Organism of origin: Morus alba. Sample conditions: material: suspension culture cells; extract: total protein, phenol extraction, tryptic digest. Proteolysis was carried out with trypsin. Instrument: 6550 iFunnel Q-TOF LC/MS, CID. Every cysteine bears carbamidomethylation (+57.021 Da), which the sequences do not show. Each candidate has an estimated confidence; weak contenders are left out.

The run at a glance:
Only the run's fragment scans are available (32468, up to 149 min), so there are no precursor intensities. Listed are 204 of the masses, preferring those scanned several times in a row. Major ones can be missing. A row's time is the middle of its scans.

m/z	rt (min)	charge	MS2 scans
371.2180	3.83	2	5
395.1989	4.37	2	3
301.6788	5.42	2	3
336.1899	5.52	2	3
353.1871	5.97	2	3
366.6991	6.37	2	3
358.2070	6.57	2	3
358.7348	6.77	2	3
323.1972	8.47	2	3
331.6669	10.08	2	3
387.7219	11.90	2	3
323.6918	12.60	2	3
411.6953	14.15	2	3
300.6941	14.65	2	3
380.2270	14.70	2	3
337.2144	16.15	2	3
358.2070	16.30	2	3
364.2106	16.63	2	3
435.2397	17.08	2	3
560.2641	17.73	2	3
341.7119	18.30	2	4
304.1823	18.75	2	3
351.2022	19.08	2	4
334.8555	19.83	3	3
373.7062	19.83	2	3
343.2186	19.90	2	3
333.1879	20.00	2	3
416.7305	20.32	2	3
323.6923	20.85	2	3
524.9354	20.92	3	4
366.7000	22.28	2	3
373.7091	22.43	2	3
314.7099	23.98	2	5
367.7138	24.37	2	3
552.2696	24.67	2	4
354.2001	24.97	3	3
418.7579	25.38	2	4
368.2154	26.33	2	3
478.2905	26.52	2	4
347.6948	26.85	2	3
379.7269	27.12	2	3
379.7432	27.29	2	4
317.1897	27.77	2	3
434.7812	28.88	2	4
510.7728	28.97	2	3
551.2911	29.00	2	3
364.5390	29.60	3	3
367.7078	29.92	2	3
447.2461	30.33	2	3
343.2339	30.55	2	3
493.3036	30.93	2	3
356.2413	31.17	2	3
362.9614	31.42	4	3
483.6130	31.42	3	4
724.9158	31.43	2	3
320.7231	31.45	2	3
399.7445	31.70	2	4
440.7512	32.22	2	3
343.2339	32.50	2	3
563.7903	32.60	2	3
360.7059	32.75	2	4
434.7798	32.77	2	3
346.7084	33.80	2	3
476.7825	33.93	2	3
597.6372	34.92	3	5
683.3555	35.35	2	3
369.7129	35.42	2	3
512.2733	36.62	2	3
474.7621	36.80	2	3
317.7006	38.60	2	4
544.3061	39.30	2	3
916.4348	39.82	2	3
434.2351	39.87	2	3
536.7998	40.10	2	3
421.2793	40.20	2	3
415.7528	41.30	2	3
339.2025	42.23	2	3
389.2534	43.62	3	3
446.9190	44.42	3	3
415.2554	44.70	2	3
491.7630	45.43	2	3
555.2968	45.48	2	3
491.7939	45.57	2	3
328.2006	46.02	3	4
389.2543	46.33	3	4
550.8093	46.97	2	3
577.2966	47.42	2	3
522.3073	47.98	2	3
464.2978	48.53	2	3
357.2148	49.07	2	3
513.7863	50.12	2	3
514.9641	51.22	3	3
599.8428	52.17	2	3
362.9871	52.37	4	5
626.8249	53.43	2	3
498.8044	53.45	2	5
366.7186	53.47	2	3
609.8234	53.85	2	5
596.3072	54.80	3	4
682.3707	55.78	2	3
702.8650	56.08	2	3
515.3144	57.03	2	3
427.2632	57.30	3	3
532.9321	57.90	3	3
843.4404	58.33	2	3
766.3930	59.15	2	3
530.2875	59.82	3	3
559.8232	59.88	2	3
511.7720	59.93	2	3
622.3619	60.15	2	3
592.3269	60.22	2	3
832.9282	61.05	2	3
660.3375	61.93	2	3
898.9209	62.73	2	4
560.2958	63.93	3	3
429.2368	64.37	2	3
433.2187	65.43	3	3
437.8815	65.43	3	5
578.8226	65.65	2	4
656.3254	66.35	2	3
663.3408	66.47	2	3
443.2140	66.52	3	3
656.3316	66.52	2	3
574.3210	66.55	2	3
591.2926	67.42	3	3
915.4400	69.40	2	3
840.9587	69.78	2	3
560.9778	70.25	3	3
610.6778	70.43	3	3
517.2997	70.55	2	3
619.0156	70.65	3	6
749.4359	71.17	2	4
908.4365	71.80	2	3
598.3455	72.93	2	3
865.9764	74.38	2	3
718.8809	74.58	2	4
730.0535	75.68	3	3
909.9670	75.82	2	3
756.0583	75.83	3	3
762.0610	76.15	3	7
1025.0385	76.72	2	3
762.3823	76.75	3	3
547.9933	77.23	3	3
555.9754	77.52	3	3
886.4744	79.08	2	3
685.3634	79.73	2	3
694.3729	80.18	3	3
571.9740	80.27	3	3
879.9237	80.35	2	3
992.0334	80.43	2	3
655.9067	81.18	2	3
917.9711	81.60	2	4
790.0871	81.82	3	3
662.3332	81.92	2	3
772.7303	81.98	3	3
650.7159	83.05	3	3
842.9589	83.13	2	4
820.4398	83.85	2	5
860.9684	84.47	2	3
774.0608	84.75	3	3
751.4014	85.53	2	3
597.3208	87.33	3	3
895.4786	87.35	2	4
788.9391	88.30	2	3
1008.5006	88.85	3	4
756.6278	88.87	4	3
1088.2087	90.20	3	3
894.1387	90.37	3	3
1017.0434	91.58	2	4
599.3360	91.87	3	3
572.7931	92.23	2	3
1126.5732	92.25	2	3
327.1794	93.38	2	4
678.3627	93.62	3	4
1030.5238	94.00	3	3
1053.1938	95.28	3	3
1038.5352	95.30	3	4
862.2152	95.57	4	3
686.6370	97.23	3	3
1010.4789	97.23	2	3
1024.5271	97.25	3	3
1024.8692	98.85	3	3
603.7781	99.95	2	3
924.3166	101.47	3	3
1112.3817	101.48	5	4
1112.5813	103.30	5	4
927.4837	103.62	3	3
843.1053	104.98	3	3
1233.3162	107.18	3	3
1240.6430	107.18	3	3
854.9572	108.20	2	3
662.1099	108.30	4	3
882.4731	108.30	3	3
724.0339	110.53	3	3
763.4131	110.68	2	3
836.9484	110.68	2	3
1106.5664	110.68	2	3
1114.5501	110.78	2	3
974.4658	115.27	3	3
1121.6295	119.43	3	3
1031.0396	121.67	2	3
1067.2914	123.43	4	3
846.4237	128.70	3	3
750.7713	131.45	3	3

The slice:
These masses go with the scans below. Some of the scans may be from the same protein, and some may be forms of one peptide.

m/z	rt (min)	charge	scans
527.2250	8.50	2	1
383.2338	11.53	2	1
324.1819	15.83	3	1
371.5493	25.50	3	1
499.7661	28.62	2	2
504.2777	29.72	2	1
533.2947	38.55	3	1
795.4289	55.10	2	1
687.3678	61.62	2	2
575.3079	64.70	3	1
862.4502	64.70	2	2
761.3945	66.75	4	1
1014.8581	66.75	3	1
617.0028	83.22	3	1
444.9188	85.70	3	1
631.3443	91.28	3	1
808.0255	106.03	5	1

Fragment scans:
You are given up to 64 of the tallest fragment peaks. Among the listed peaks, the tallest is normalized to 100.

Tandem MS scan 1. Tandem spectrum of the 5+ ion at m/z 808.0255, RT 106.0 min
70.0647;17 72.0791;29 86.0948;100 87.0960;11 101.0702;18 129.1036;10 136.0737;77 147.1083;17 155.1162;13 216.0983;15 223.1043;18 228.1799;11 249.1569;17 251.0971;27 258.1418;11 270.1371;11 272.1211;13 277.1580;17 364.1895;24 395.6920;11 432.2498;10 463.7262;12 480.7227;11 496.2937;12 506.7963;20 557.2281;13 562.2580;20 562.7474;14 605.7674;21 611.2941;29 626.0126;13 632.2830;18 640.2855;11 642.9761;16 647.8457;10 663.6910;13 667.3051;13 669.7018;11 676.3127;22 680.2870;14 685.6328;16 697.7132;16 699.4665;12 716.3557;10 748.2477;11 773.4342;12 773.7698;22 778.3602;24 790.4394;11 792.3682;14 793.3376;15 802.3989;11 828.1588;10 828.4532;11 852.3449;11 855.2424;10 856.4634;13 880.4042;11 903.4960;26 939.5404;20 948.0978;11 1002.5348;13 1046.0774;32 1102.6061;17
Sequence: unidentified

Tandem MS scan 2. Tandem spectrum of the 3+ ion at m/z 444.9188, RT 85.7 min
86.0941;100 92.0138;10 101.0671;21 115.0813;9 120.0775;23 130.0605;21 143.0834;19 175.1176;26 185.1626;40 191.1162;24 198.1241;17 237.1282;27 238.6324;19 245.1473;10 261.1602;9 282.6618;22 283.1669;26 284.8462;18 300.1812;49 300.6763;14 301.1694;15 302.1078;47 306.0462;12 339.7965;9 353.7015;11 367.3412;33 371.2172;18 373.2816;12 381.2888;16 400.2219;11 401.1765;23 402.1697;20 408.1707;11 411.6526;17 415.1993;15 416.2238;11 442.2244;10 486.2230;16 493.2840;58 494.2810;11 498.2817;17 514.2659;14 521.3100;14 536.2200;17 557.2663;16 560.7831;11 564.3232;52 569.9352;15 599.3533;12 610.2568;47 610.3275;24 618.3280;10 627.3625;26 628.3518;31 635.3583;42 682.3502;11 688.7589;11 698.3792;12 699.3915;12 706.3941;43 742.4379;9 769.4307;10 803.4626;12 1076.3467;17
Sequence: IVDWLAAAFK[Carbamyl]R (0.90)
Source protein: Stromal 70 kDa heat shock-related protein (L484_002330, W9R0D5, Morus notabilis)
Fragment matches: 86.0941 immonium L/I; 120.0775 immonium F; 175.1176 y1; 185.1626 a2; 238.6324 y3-NH3^2; 282.6618 y4^2; 353.7015 y6^2; 401.1765 int(VDW); 493.2840 y3; 514.2659 b4; 564.3232 y4; 610.3275 y10^2; 618.3280 y5-NH3; 635.3583 y5; 698.3792 b6; 706.3941 y6; 769.4307 b7

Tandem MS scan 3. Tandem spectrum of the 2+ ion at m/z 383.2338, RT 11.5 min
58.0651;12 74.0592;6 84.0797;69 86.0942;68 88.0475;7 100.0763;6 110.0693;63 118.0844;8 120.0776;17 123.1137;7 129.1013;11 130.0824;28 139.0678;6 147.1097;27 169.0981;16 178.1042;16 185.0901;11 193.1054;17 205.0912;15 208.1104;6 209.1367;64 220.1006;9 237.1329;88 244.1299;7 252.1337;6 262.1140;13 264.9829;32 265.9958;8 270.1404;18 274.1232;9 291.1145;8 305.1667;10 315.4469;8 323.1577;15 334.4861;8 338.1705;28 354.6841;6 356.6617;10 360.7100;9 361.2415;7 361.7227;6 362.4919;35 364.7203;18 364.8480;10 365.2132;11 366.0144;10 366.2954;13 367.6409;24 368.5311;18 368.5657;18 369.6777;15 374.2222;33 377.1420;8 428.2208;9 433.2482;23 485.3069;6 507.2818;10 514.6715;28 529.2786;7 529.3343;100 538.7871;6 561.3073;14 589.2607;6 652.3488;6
Sequence: HVPATLK (0.45)
Source protein: Rubber elongation factor (C9E7B4, Morus alba), if the peptide is right
Fragment matches: 74.0592 immonium T; 84.0797 immonium K-NH3; 86.0942 immonium L/I; 110.0693 immonium H; 129.1013 y1-H2O; 209.1367 a2; 237.1329 b2; 361.2415 y3; 374.2222 precursor-H2O^2; 529.3343 y5

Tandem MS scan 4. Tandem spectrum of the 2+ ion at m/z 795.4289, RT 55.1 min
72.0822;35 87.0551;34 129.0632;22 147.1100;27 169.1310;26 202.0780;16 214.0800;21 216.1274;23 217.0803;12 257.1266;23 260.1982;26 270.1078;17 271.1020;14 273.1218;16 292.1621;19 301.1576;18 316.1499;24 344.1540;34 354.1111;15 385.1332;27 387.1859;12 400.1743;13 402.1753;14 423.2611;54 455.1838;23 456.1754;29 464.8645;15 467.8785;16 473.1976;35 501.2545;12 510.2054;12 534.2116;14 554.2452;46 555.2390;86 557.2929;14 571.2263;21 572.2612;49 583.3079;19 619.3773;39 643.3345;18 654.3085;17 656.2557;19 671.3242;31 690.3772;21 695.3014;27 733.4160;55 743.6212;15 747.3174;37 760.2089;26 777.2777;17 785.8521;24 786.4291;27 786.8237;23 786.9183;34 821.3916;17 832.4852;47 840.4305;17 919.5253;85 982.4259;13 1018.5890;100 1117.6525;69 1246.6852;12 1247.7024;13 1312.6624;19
Sequence: AANSEVVSVNPVYLK (0.99)
Source protein: Peptidase M20 dimerisation domain-containing protein (L484_020178, W9QVS6, Morus notabilis)
Fragment matches: 72.0822 immonium V; 87.0551 immonium N; 147.1100 y1; 217.0803 int(SE); 257.1266 b3; 260.1982 y2; 316.1499 int(SEV); 344.1540 b4; 423.2611 y3; 455.1838 b5-H2O; 456.1754 b5-NH3; 473.1976 b5; 554.2452 b6-H2O; 555.2390 b6-NH3; 572.2612 b6; 619.3773 y5; 643.3345 a7; 654.3085 b7-NH3; 671.3242 b7; 733.4160 y6; 786.4291 precursor-H2O^2; 786.9183 precursor-NH3^2; 832.4852 y7; 919.5253 y8; 1018.5890 y9; 1117.6525 y10; 1246.6852 y11; 1312.6624 b13-H2O

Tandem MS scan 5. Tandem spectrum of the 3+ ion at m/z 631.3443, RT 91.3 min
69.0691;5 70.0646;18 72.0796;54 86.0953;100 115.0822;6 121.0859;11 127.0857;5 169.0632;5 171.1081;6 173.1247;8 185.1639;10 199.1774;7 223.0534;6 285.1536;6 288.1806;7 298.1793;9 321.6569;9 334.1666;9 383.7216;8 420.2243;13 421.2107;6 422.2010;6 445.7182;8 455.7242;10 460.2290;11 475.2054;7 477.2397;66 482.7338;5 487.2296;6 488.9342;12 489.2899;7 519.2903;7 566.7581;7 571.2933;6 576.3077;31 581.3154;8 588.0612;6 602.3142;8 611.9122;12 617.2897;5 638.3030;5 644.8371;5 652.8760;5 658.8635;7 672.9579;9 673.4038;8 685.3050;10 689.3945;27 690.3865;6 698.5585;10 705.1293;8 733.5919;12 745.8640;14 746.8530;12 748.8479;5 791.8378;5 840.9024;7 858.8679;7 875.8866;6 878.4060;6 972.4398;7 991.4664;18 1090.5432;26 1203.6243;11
Sequence: LSFK[Carbamyl]DLDEVILVGGSTR (0.25); else [Carbamyl]-LSFKDLDEVILVGGSTR (0.15)
Too few site-determining ions to place the modification firmly.
Source protein: Stromal 70 kDa heat shock-related protein (L484_002330, W9R0D5, Morus notabilis), if the peptide is right
Fragment matches (best match): 72.0796 immonium V; 86.0953 immonium L/I; 420.2243 y4; 477.2397 y5; 487.2296 b8-H2O^2; 519.2903 b4; 576.3077 y6; 602.3142 b10^2; 617.2897 b5-NH3; 658.8635 b11^2; 689.3945 y7; 991.4664 b8; 1090.5432 b9; 1203.6243 b10

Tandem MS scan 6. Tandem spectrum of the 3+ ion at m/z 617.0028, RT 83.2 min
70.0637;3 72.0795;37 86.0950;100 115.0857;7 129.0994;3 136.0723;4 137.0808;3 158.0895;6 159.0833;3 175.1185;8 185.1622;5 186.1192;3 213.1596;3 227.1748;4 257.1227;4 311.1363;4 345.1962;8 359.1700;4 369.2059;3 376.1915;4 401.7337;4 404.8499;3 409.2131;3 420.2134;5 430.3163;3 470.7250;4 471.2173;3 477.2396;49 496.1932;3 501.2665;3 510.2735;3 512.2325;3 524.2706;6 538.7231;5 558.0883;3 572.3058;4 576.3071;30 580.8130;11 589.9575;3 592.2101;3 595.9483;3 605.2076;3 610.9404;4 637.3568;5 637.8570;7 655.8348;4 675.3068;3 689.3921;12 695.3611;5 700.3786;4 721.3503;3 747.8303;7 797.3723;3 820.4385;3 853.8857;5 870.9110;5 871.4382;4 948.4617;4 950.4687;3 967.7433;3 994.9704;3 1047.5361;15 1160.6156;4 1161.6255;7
Sequence: LSFKDLDEVILVGGSTR (0.90)
Source protein: Stromal 70 kDa heat shock-related protein (L484_002330, W9R0D5, Morus notabilis)
Fragment matches: 72.0795 immonium V; 86.0950 immonium L/I; 158.0895 y1-NH3; 175.1185 y1; 185.1622 int(VI-CO); 213.1596 int(VI); 227.1748 int(IL); 345.1962 y7^2; 420.2134 y4; 477.2396 y5; 524.2706 b9^2; 572.3058 b10-NH3^2; 576.3071 y6; 580.8130 b10^2; 637.3568 b11^2; 637.8570 b11^2 13C; 689.3921 y7; 948.4617 b8; 1047.5361 b9; 1160.6156 b10

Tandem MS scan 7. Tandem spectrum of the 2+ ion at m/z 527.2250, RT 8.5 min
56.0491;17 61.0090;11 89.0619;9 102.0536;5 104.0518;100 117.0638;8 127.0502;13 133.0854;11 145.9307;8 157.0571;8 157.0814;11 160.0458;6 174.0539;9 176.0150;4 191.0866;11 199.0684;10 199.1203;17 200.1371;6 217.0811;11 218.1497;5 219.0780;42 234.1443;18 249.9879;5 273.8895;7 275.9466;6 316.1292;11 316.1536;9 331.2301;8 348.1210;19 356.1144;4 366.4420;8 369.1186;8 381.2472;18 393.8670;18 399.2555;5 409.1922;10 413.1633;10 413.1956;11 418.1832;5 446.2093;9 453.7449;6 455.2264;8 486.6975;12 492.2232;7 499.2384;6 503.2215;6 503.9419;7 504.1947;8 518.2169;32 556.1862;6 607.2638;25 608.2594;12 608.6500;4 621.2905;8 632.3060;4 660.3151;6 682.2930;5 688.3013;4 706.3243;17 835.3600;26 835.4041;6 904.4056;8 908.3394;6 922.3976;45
Sequence: MSEVDEESK (0.99)
Source protein: Stromal 70 kDa heat shock-related protein (L484_002330, W9R0D5, Morus notabilis)
Fragment matches: 102.0536 immonium E; 104.0518 immonium M; 191.0866 a2; 199.0684 int(SE-H2O); 217.0811 int(SE); 219.0780 b2; 234.1443 y2; 348.1210 b3; 418.1832 y7^2; 492.2232 y4; 518.2169 precursor-H2O^2; 607.2638 y5; 688.3013 y6-H2O; 706.3243 y6; 835.3600 y7; 904.4056 y8-H2O; 922.3976 y8

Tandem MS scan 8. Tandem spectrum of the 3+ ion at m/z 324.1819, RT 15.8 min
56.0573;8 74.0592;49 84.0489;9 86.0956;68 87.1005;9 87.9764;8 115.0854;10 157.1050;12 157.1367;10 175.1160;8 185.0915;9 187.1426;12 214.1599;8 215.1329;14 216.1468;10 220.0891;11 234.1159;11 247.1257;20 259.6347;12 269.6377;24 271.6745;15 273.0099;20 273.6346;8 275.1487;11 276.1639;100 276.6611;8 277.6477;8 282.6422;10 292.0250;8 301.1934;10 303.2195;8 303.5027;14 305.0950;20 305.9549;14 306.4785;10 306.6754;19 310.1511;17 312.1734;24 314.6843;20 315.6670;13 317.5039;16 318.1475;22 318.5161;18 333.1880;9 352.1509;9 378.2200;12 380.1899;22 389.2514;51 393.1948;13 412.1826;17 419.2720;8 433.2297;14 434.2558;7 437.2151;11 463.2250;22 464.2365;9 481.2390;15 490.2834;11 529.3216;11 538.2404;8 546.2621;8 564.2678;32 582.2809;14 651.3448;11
Sequence: HIETTITR (0.95)
Source protein: Stromal 70 kDa heat shock-related protein (L484_002330, W9R0D5, Morus notabilis)
Fragment matches: 74.0592 immonium T; 86.0956 immonium L/I; 87.1005 immonium L/I 13C; 175.1160 y1; 276.1639 y2; 282.6422 b5-H2O^2; 380.1899 b3; 389.2514 y3; 463.2250 b4-H2O; 481.2390 b4; 564.2678 b5-H2O; 582.2809 b5

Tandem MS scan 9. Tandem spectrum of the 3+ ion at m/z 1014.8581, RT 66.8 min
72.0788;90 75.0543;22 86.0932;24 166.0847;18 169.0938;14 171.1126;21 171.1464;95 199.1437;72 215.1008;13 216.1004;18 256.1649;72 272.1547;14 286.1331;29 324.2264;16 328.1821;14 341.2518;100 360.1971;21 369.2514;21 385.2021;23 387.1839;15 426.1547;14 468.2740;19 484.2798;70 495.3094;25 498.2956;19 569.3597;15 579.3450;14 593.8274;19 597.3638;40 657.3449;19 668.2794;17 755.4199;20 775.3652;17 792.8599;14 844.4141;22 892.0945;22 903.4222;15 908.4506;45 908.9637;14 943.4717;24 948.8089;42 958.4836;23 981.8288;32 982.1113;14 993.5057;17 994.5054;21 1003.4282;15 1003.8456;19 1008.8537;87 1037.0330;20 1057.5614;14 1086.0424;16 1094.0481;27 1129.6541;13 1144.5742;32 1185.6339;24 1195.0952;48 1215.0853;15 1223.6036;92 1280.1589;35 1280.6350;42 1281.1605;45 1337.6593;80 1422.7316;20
Sequence: VVGIDLGTTNSAVGAMEGGKPTIVTNAEGQR (0.99)
Source protein: Stromal 70 kDa heat shock-related protein (L484_002330, W9R0D5, Morus notabilis)
Fragment matches: 72.0788 immonium V; 171.1126 int(GI); 171.1464 a2; 199.1437 b2; 216.1004 int(TN); 256.1649 b3; 360.1971 y3; 369.2514 b4; 484.2798 b5; 579.3450 b6-H2O; 597.3638 b6; 755.4199 b8; 775.3652 y7; 844.4141 y16^2; 908.4506 y18^2; 948.8089 y29^3; 981.8288 y30^3; 993.5057 y20^2; 1008.8537 precursor-H2O^3; 1037.0330 y21^2; 1057.5614 b11; 1094.0481 y22^2; 1144.5742 y23^2; 1185.6339 y11; 1195.0952 y24^2; 1215.0853 y25-NH3^2; 1223.6036 y25^2; 1280.1589 y26^2; 1337.6593 y27^2; 1422.7316 y29^2

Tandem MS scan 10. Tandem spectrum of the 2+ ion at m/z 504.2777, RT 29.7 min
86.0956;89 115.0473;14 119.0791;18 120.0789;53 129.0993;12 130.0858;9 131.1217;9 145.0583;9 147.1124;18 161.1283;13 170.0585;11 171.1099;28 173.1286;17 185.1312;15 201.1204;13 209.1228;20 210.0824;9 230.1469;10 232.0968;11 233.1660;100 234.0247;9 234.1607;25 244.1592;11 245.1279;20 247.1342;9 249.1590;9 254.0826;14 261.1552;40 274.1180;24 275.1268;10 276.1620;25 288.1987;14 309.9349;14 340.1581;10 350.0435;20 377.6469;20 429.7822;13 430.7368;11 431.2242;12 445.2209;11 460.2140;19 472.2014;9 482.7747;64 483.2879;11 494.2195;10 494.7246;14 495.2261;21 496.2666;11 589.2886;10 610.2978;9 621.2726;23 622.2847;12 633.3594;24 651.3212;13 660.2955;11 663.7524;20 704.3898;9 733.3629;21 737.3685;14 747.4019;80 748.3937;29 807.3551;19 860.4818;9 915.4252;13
Sequence: FLNDK[Carbamyl]VTK (0.85)
Source protein: Stromal 70 kDa heat shock-related protein (L484_002330, W9R0D5, Morus notabilis)
Fragment matches: 86.0956 immonium L/I; 120.0789 immonium F; 130.0858 y1-NH3; 147.1124 y1; 230.1469 y2-H2O; 233.1660 a2; 261.1552 b2; 431.2242 b7^2; 633.3594 y5; 747.4019 y6; 860.4818 y7

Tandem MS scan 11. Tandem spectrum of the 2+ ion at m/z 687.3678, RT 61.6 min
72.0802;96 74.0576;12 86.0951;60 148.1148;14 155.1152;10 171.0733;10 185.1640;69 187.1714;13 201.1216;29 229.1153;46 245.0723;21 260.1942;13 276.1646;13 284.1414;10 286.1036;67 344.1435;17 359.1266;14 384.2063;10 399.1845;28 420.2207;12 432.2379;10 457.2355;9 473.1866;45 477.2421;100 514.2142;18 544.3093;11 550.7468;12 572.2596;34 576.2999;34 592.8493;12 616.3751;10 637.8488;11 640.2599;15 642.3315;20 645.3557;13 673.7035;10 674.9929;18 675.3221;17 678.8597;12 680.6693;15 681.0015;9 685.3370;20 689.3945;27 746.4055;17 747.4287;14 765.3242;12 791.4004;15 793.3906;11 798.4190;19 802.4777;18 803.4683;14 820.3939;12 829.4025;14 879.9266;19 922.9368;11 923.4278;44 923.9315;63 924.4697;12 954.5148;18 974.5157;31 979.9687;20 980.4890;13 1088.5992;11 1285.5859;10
Compared with scan 6, this peptide measures about 475.27 Da lighter. Shared peaks include that scan's y4, y5, y6 and y7. Moved by the same mass: scan 6's b8 to 473.1866 (b4 here), b9 to 572.2596 (b5 here), b10 to 685.3370 (b6 here).
Sequence: DLDEVILVGGSTR (0.99)
Source protein: Stromal 70 kDa heat shock-related protein (L484_002330, W9R0D5, Morus notabilis)
Fragment matches: 72.0802 immonium V; 86.0951 immonium L/I; 201.1216 a2; 229.1153 b2; 276.1646 y2; 344.1435 b3; 420.2207 y4; 473.1866 b4; 477.2421 y5; 572.2596 b5; 576.2999 y6; 678.8597 precursor-NH3^2; 685.3370 b6; 689.3945 y7; 798.4190 b7; 802.4777 y8; 954.5148 b9

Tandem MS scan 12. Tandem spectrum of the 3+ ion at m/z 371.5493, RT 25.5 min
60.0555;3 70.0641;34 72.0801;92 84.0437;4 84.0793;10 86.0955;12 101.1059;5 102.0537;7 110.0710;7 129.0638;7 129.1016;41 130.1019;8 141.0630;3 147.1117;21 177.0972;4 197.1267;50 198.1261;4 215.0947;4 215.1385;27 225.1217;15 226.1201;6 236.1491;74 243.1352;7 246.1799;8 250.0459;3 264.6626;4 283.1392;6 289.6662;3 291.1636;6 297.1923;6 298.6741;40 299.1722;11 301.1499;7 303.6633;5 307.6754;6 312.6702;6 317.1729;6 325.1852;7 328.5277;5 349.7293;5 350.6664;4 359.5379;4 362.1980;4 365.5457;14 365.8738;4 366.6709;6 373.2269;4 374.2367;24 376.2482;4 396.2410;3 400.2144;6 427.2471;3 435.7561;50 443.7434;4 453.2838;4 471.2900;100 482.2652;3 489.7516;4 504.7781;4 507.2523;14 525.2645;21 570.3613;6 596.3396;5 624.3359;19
Sequence: ELGDKVPGAVK (0.99)
Source protein: Stromal 70 kDa heat shock-related protein (L484_002330, W9R0D5, Morus notabilis)
Fragment matches: 70.0641 immonium P; 72.0801 immonium V; 84.0437 immonium E-H2O; 84.0793 immonium K-NH3; 86.0955 immonium L/I; 101.1059 immonium K; 102.0537 a1; 129.0638 int(GA); 129.1016 y1-H2O; 147.1117 y1; 197.1267 int(VP); 215.1385 a2; 225.1217 b2-H2O; 236.1491 y5^2; 243.1352 b2; 246.1799 y2; 301.1499 int(GDK); 312.6702 b6-H2O^2; 325.1852 int(VPGA); 349.7293 y7^2; 365.5457 precursor-H2O^3; 365.8738 precursor-NH3^3; 374.2367 y4; 400.2144 int(GDKV); 427.2471 y9-NH3^2; 435.7561 y9^2; 471.2900 y5; 525.2645 b5-H2O; 570.3613 y6; 624.3359 b6-H2O

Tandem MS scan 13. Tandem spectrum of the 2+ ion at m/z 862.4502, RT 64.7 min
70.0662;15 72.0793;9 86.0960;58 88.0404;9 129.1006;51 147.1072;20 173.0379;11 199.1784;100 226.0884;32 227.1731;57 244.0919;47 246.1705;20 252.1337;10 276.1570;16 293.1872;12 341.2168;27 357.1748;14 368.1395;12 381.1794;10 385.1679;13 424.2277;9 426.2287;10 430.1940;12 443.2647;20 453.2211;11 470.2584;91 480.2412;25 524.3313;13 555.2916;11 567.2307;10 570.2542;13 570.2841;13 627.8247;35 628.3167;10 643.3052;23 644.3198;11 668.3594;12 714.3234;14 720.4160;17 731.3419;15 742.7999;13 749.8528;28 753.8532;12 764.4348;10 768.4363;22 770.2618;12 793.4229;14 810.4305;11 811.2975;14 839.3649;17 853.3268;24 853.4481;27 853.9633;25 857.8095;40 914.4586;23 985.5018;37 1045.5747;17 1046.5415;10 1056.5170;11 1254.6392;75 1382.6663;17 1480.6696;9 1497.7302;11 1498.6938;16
Sequence: IINEPTAASLAYGFEK (0.99)
Source protein: Stromal 70 kDa heat shock-related protein (L484_002330, W9R0D5, Morus notabilis)
Fragment matches: 70.0662 immonium P; 86.0960 immonium L/I; 129.1006 y1-H2O; 199.1784 a2; 227.1731 b2; 244.0919 int(NE); 276.1570 y2; 341.2168 b3; 357.1748 int(INE); 470.2584 b4; 480.2412 y4; 570.2841 y11-H2O^2; 627.8247 y12^2; 643.3052 y5; 668.3594 b6; 793.4229 b8-NH3; 810.4305 b8; 853.4481 precursor-H2O^2; 914.4586 y8; 985.5018 y9; 1056.5170 y10; 1254.6392 y12; 1480.6696 y14-NH3; 1497.7302 y14

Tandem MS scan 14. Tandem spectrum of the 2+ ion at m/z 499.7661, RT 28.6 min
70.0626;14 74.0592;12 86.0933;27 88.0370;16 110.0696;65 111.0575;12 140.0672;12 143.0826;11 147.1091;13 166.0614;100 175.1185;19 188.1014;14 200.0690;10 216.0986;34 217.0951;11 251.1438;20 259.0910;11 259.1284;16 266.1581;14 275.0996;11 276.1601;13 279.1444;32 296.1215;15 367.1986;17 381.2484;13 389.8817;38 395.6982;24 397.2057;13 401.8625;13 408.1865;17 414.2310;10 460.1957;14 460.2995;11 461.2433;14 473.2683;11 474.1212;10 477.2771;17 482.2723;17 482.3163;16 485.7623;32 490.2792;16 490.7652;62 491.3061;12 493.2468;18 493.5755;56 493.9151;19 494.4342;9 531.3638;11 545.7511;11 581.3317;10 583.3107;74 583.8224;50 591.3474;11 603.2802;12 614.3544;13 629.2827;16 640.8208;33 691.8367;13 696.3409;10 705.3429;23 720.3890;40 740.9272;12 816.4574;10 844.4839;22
Sequence: [Formyl]-HIETTITR (0.85)
Source protein: Stromal 70 kDa heat shock-related protein (L484_002330, W9R0D5, Morus notabilis)
Fragment matches: 74.0592 immonium T; 110.0696 immonium H; 166.0614 b1; 175.1185 y1; 279.1444 b2; 408.1865 b3; 473.2683 y4-NH3; 490.7652 precursor-H2O^2; 591.3474 y5; 720.3890 y6

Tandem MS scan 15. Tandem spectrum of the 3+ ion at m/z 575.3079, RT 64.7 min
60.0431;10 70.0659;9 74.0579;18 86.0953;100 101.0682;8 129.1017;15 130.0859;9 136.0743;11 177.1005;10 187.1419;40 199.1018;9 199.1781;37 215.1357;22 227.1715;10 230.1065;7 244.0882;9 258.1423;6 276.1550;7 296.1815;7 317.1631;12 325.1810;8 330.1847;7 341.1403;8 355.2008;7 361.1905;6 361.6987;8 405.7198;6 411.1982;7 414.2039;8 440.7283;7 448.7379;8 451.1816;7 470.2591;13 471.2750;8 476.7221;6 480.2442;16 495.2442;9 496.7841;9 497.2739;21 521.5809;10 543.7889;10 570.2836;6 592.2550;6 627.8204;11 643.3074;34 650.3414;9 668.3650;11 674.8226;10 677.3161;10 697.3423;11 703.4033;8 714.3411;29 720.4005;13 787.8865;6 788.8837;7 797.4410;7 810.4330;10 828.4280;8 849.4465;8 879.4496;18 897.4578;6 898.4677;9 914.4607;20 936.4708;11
Same neutral mass as scan 13, in a different charge state and at about the same time. The peaks in common include scan 13's b4, b6, b8, y2, y4, y5, y8 and y12^2.
Sequence: IINEPTAASLAYGFEK (0.90)
Source protein: Stromal 70 kDa heat shock-related protein (L484_002330, W9R0D5, Morus notabilis)
Fragment matches: 60.0431 immonium S; 70.0659 immonium P; 86.0953 immonium L/I; 129.1017 y1-H2O; 130.0859 y1-NH3; 136.0743 immonium Y; 199.1781 a2; 258.1423 y2-H2O; 276.1550 y2; 470.2591 b4; 480.2442 y4; 570.2836 y11-H2O^2; 627.8204 y12^2; 643.3074 y5; 668.3650 b6; 714.3411 y6; 810.4330 b8; 879.4496 b9-H2O; 897.4578 b9; 914.4607 y8

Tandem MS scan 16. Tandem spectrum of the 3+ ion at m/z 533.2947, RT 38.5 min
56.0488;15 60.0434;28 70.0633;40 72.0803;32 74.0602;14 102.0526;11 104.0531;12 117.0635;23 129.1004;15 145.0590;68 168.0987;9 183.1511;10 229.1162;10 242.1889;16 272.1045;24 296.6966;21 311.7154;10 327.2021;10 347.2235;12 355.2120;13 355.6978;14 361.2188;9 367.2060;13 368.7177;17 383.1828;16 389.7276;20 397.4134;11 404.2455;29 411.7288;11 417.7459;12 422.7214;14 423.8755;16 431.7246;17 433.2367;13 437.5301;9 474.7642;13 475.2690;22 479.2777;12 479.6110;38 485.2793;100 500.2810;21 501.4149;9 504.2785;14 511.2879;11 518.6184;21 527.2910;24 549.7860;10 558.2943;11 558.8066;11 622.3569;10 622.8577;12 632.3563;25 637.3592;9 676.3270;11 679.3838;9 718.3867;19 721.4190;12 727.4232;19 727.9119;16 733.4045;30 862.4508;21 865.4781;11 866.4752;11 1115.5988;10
Sequence: SGPLKPGVETVEGTVK (0.90)
Source protein: Rubber elongation factor (C9E7B4, Morus alba)
Fragment matches: 60.0434 a1; 70.0633 immonium P; 72.0803 immonium V; 74.0602 y1^2; 102.0526 immonium E; 117.0635 a2; 129.1004 y1-H2O; 145.0590 b2; 229.1162 int(VE); 347.2235 y3; 367.2060 y7^2; 368.7177 b8^2; 404.2455 y4; 422.7214 y8-H2O^2; 431.7246 y8^2; 433.2367 b9^2; 474.7642 b10-H2O^2; 485.2793 y14^3; 527.2910 precursor-H2O^3; 549.7860 y11-NH3^2; 558.2943 y11^2; 622.3569 y12^2; 622.8577 y12^2 13C; 632.3563 y6; 637.3592 b7; 727.4232 y14^2; 733.4045 y7; 862.4508 y8; 865.4781 b9; 866.4752 b9 13C; 1115.5988 y11

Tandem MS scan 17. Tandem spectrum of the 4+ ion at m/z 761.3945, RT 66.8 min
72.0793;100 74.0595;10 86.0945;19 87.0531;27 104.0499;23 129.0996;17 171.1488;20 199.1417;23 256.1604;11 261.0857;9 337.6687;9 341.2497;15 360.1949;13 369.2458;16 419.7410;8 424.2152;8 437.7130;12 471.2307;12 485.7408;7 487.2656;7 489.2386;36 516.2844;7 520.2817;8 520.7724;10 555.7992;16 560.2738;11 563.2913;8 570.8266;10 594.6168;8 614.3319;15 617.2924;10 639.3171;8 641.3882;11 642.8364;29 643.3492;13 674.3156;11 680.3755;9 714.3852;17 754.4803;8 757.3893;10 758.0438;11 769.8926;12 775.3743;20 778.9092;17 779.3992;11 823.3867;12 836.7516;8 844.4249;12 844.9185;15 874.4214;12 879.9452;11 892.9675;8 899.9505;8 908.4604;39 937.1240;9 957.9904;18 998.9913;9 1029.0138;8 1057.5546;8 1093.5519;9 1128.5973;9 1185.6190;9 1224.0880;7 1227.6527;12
Same neutral mass as scan 9, in a different charge state and at about the same time. Shared peaks include scan 9's b2, b4, b11, y3, y7, y11, y16^2 and y18^2.
Sequence: VVGIDLGTTNSAVGAMEGGKPTIVTNAEGQR (0.99)
Source protein: Stromal 70 kDa heat shock-related protein (L484_002330, W9R0D5, Morus notabilis)
Fragment matches: 72.0793 immonium V; 74.0595 immonium T; 86.0945 immonium L/I; 104.0499 immonium M; 171.1488 a2; 199.1417 b2; 337.6687 y6^2; 360.1949 y3; 369.2458 b4; 471.2307 y4-H2O; 489.2386 y4; 560.2738 y5; 563.2913 y16^3; 674.3156 y6; 714.3852 y14^2; 769.8926 y15-H2O^2; 775.3743 y7; 778.9092 y15^2; 844.4249 y16^2; 874.4214 y8; 879.9452 y17^2; 899.9505 y18-NH3^2; 908.4604 y18^2; 957.9904 y19^2; 1057.5546 b11; 1128.5973 b12; 1185.6190 y11; 1227.6527 b13

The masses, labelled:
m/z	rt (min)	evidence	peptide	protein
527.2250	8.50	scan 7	MSEVDEESK	Stromal 70 kDa heat shock-related protein (W9R0D5)
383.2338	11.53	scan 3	HVPATLK (only a guess)	Rubber elongation factor (C9E7B4), if the peptide is right
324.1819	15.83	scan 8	HIETTITR	Stromal 70 kDa heat shock-related protein (W9R0D5)
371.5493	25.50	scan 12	ELGDKVPGAVK	Stromal 70 kDa heat shock-related protein (W9R0D5)
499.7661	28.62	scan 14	[Formyl]-HIETTITR	Stromal 70 kDa heat shock-related protein (W9R0D5)
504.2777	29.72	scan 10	FLNDK[Carbamyl]VTK	Stromal 70 kDa heat shock-related protein (W9R0D5)
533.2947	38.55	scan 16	SGPLKPGVETVEGTVK	Rubber elongation factor (C9E7B4)
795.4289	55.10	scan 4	AANSEVVSVNPVYLK	Peptidase M20 dimerisation domain-containing protein (W9QVS6)
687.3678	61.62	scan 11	DLDEVILVGGSTR	Stromal 70 kDa heat shock-related protein (W9R0D5)
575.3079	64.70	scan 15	IINEPTAASLAYGFEK	Stromal 70 kDa heat shock-related protein (W9R0D5)
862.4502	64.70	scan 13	IINEPTAASLAYGFEK	Stromal 70 kDa heat shock-related protein (W9R0D5)
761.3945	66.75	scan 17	VVGIDLGTTNSAVGAMEGGKPTIVTNAEGQR	Stromal 70 kDa heat shock-related protein (W9R0D5)
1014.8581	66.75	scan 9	VVGIDLGTTNSAVGAMEGGKPTIVTNAEGQR	Stromal 70 kDa heat shock-related protein (W9R0D5)
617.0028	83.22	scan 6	LSFKDLDEVILVGGSTR	Stromal 70 kDa heat shock-related protein (W9R0D5)
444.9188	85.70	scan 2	IVDWLAAAFK[Carbamyl]R	Stromal 70 kDa heat shock-related protein (W9R0D5)
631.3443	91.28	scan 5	LSFK[Carbamyl]DLDEVILVGGSTR (only a guess)	Stromal 70 kDa heat shock-related protein (W9R0D5), if the peptide is right
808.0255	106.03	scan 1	unknown	-

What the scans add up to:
- Scans 2, 6, 7, 8, 9, 10, 11, 12, 13, 14, 15 and 17: 9 peptides of Stromal 70 kDa heat shock-related protein (L484_002330, W9R0D5, Morus notabilis). These scans cover residues 69-99, 142-150, 195-202, 233-248, 296-306, 355-362, 389-405 and 612-622 of its 707 residues. Scan 5 may belong here too.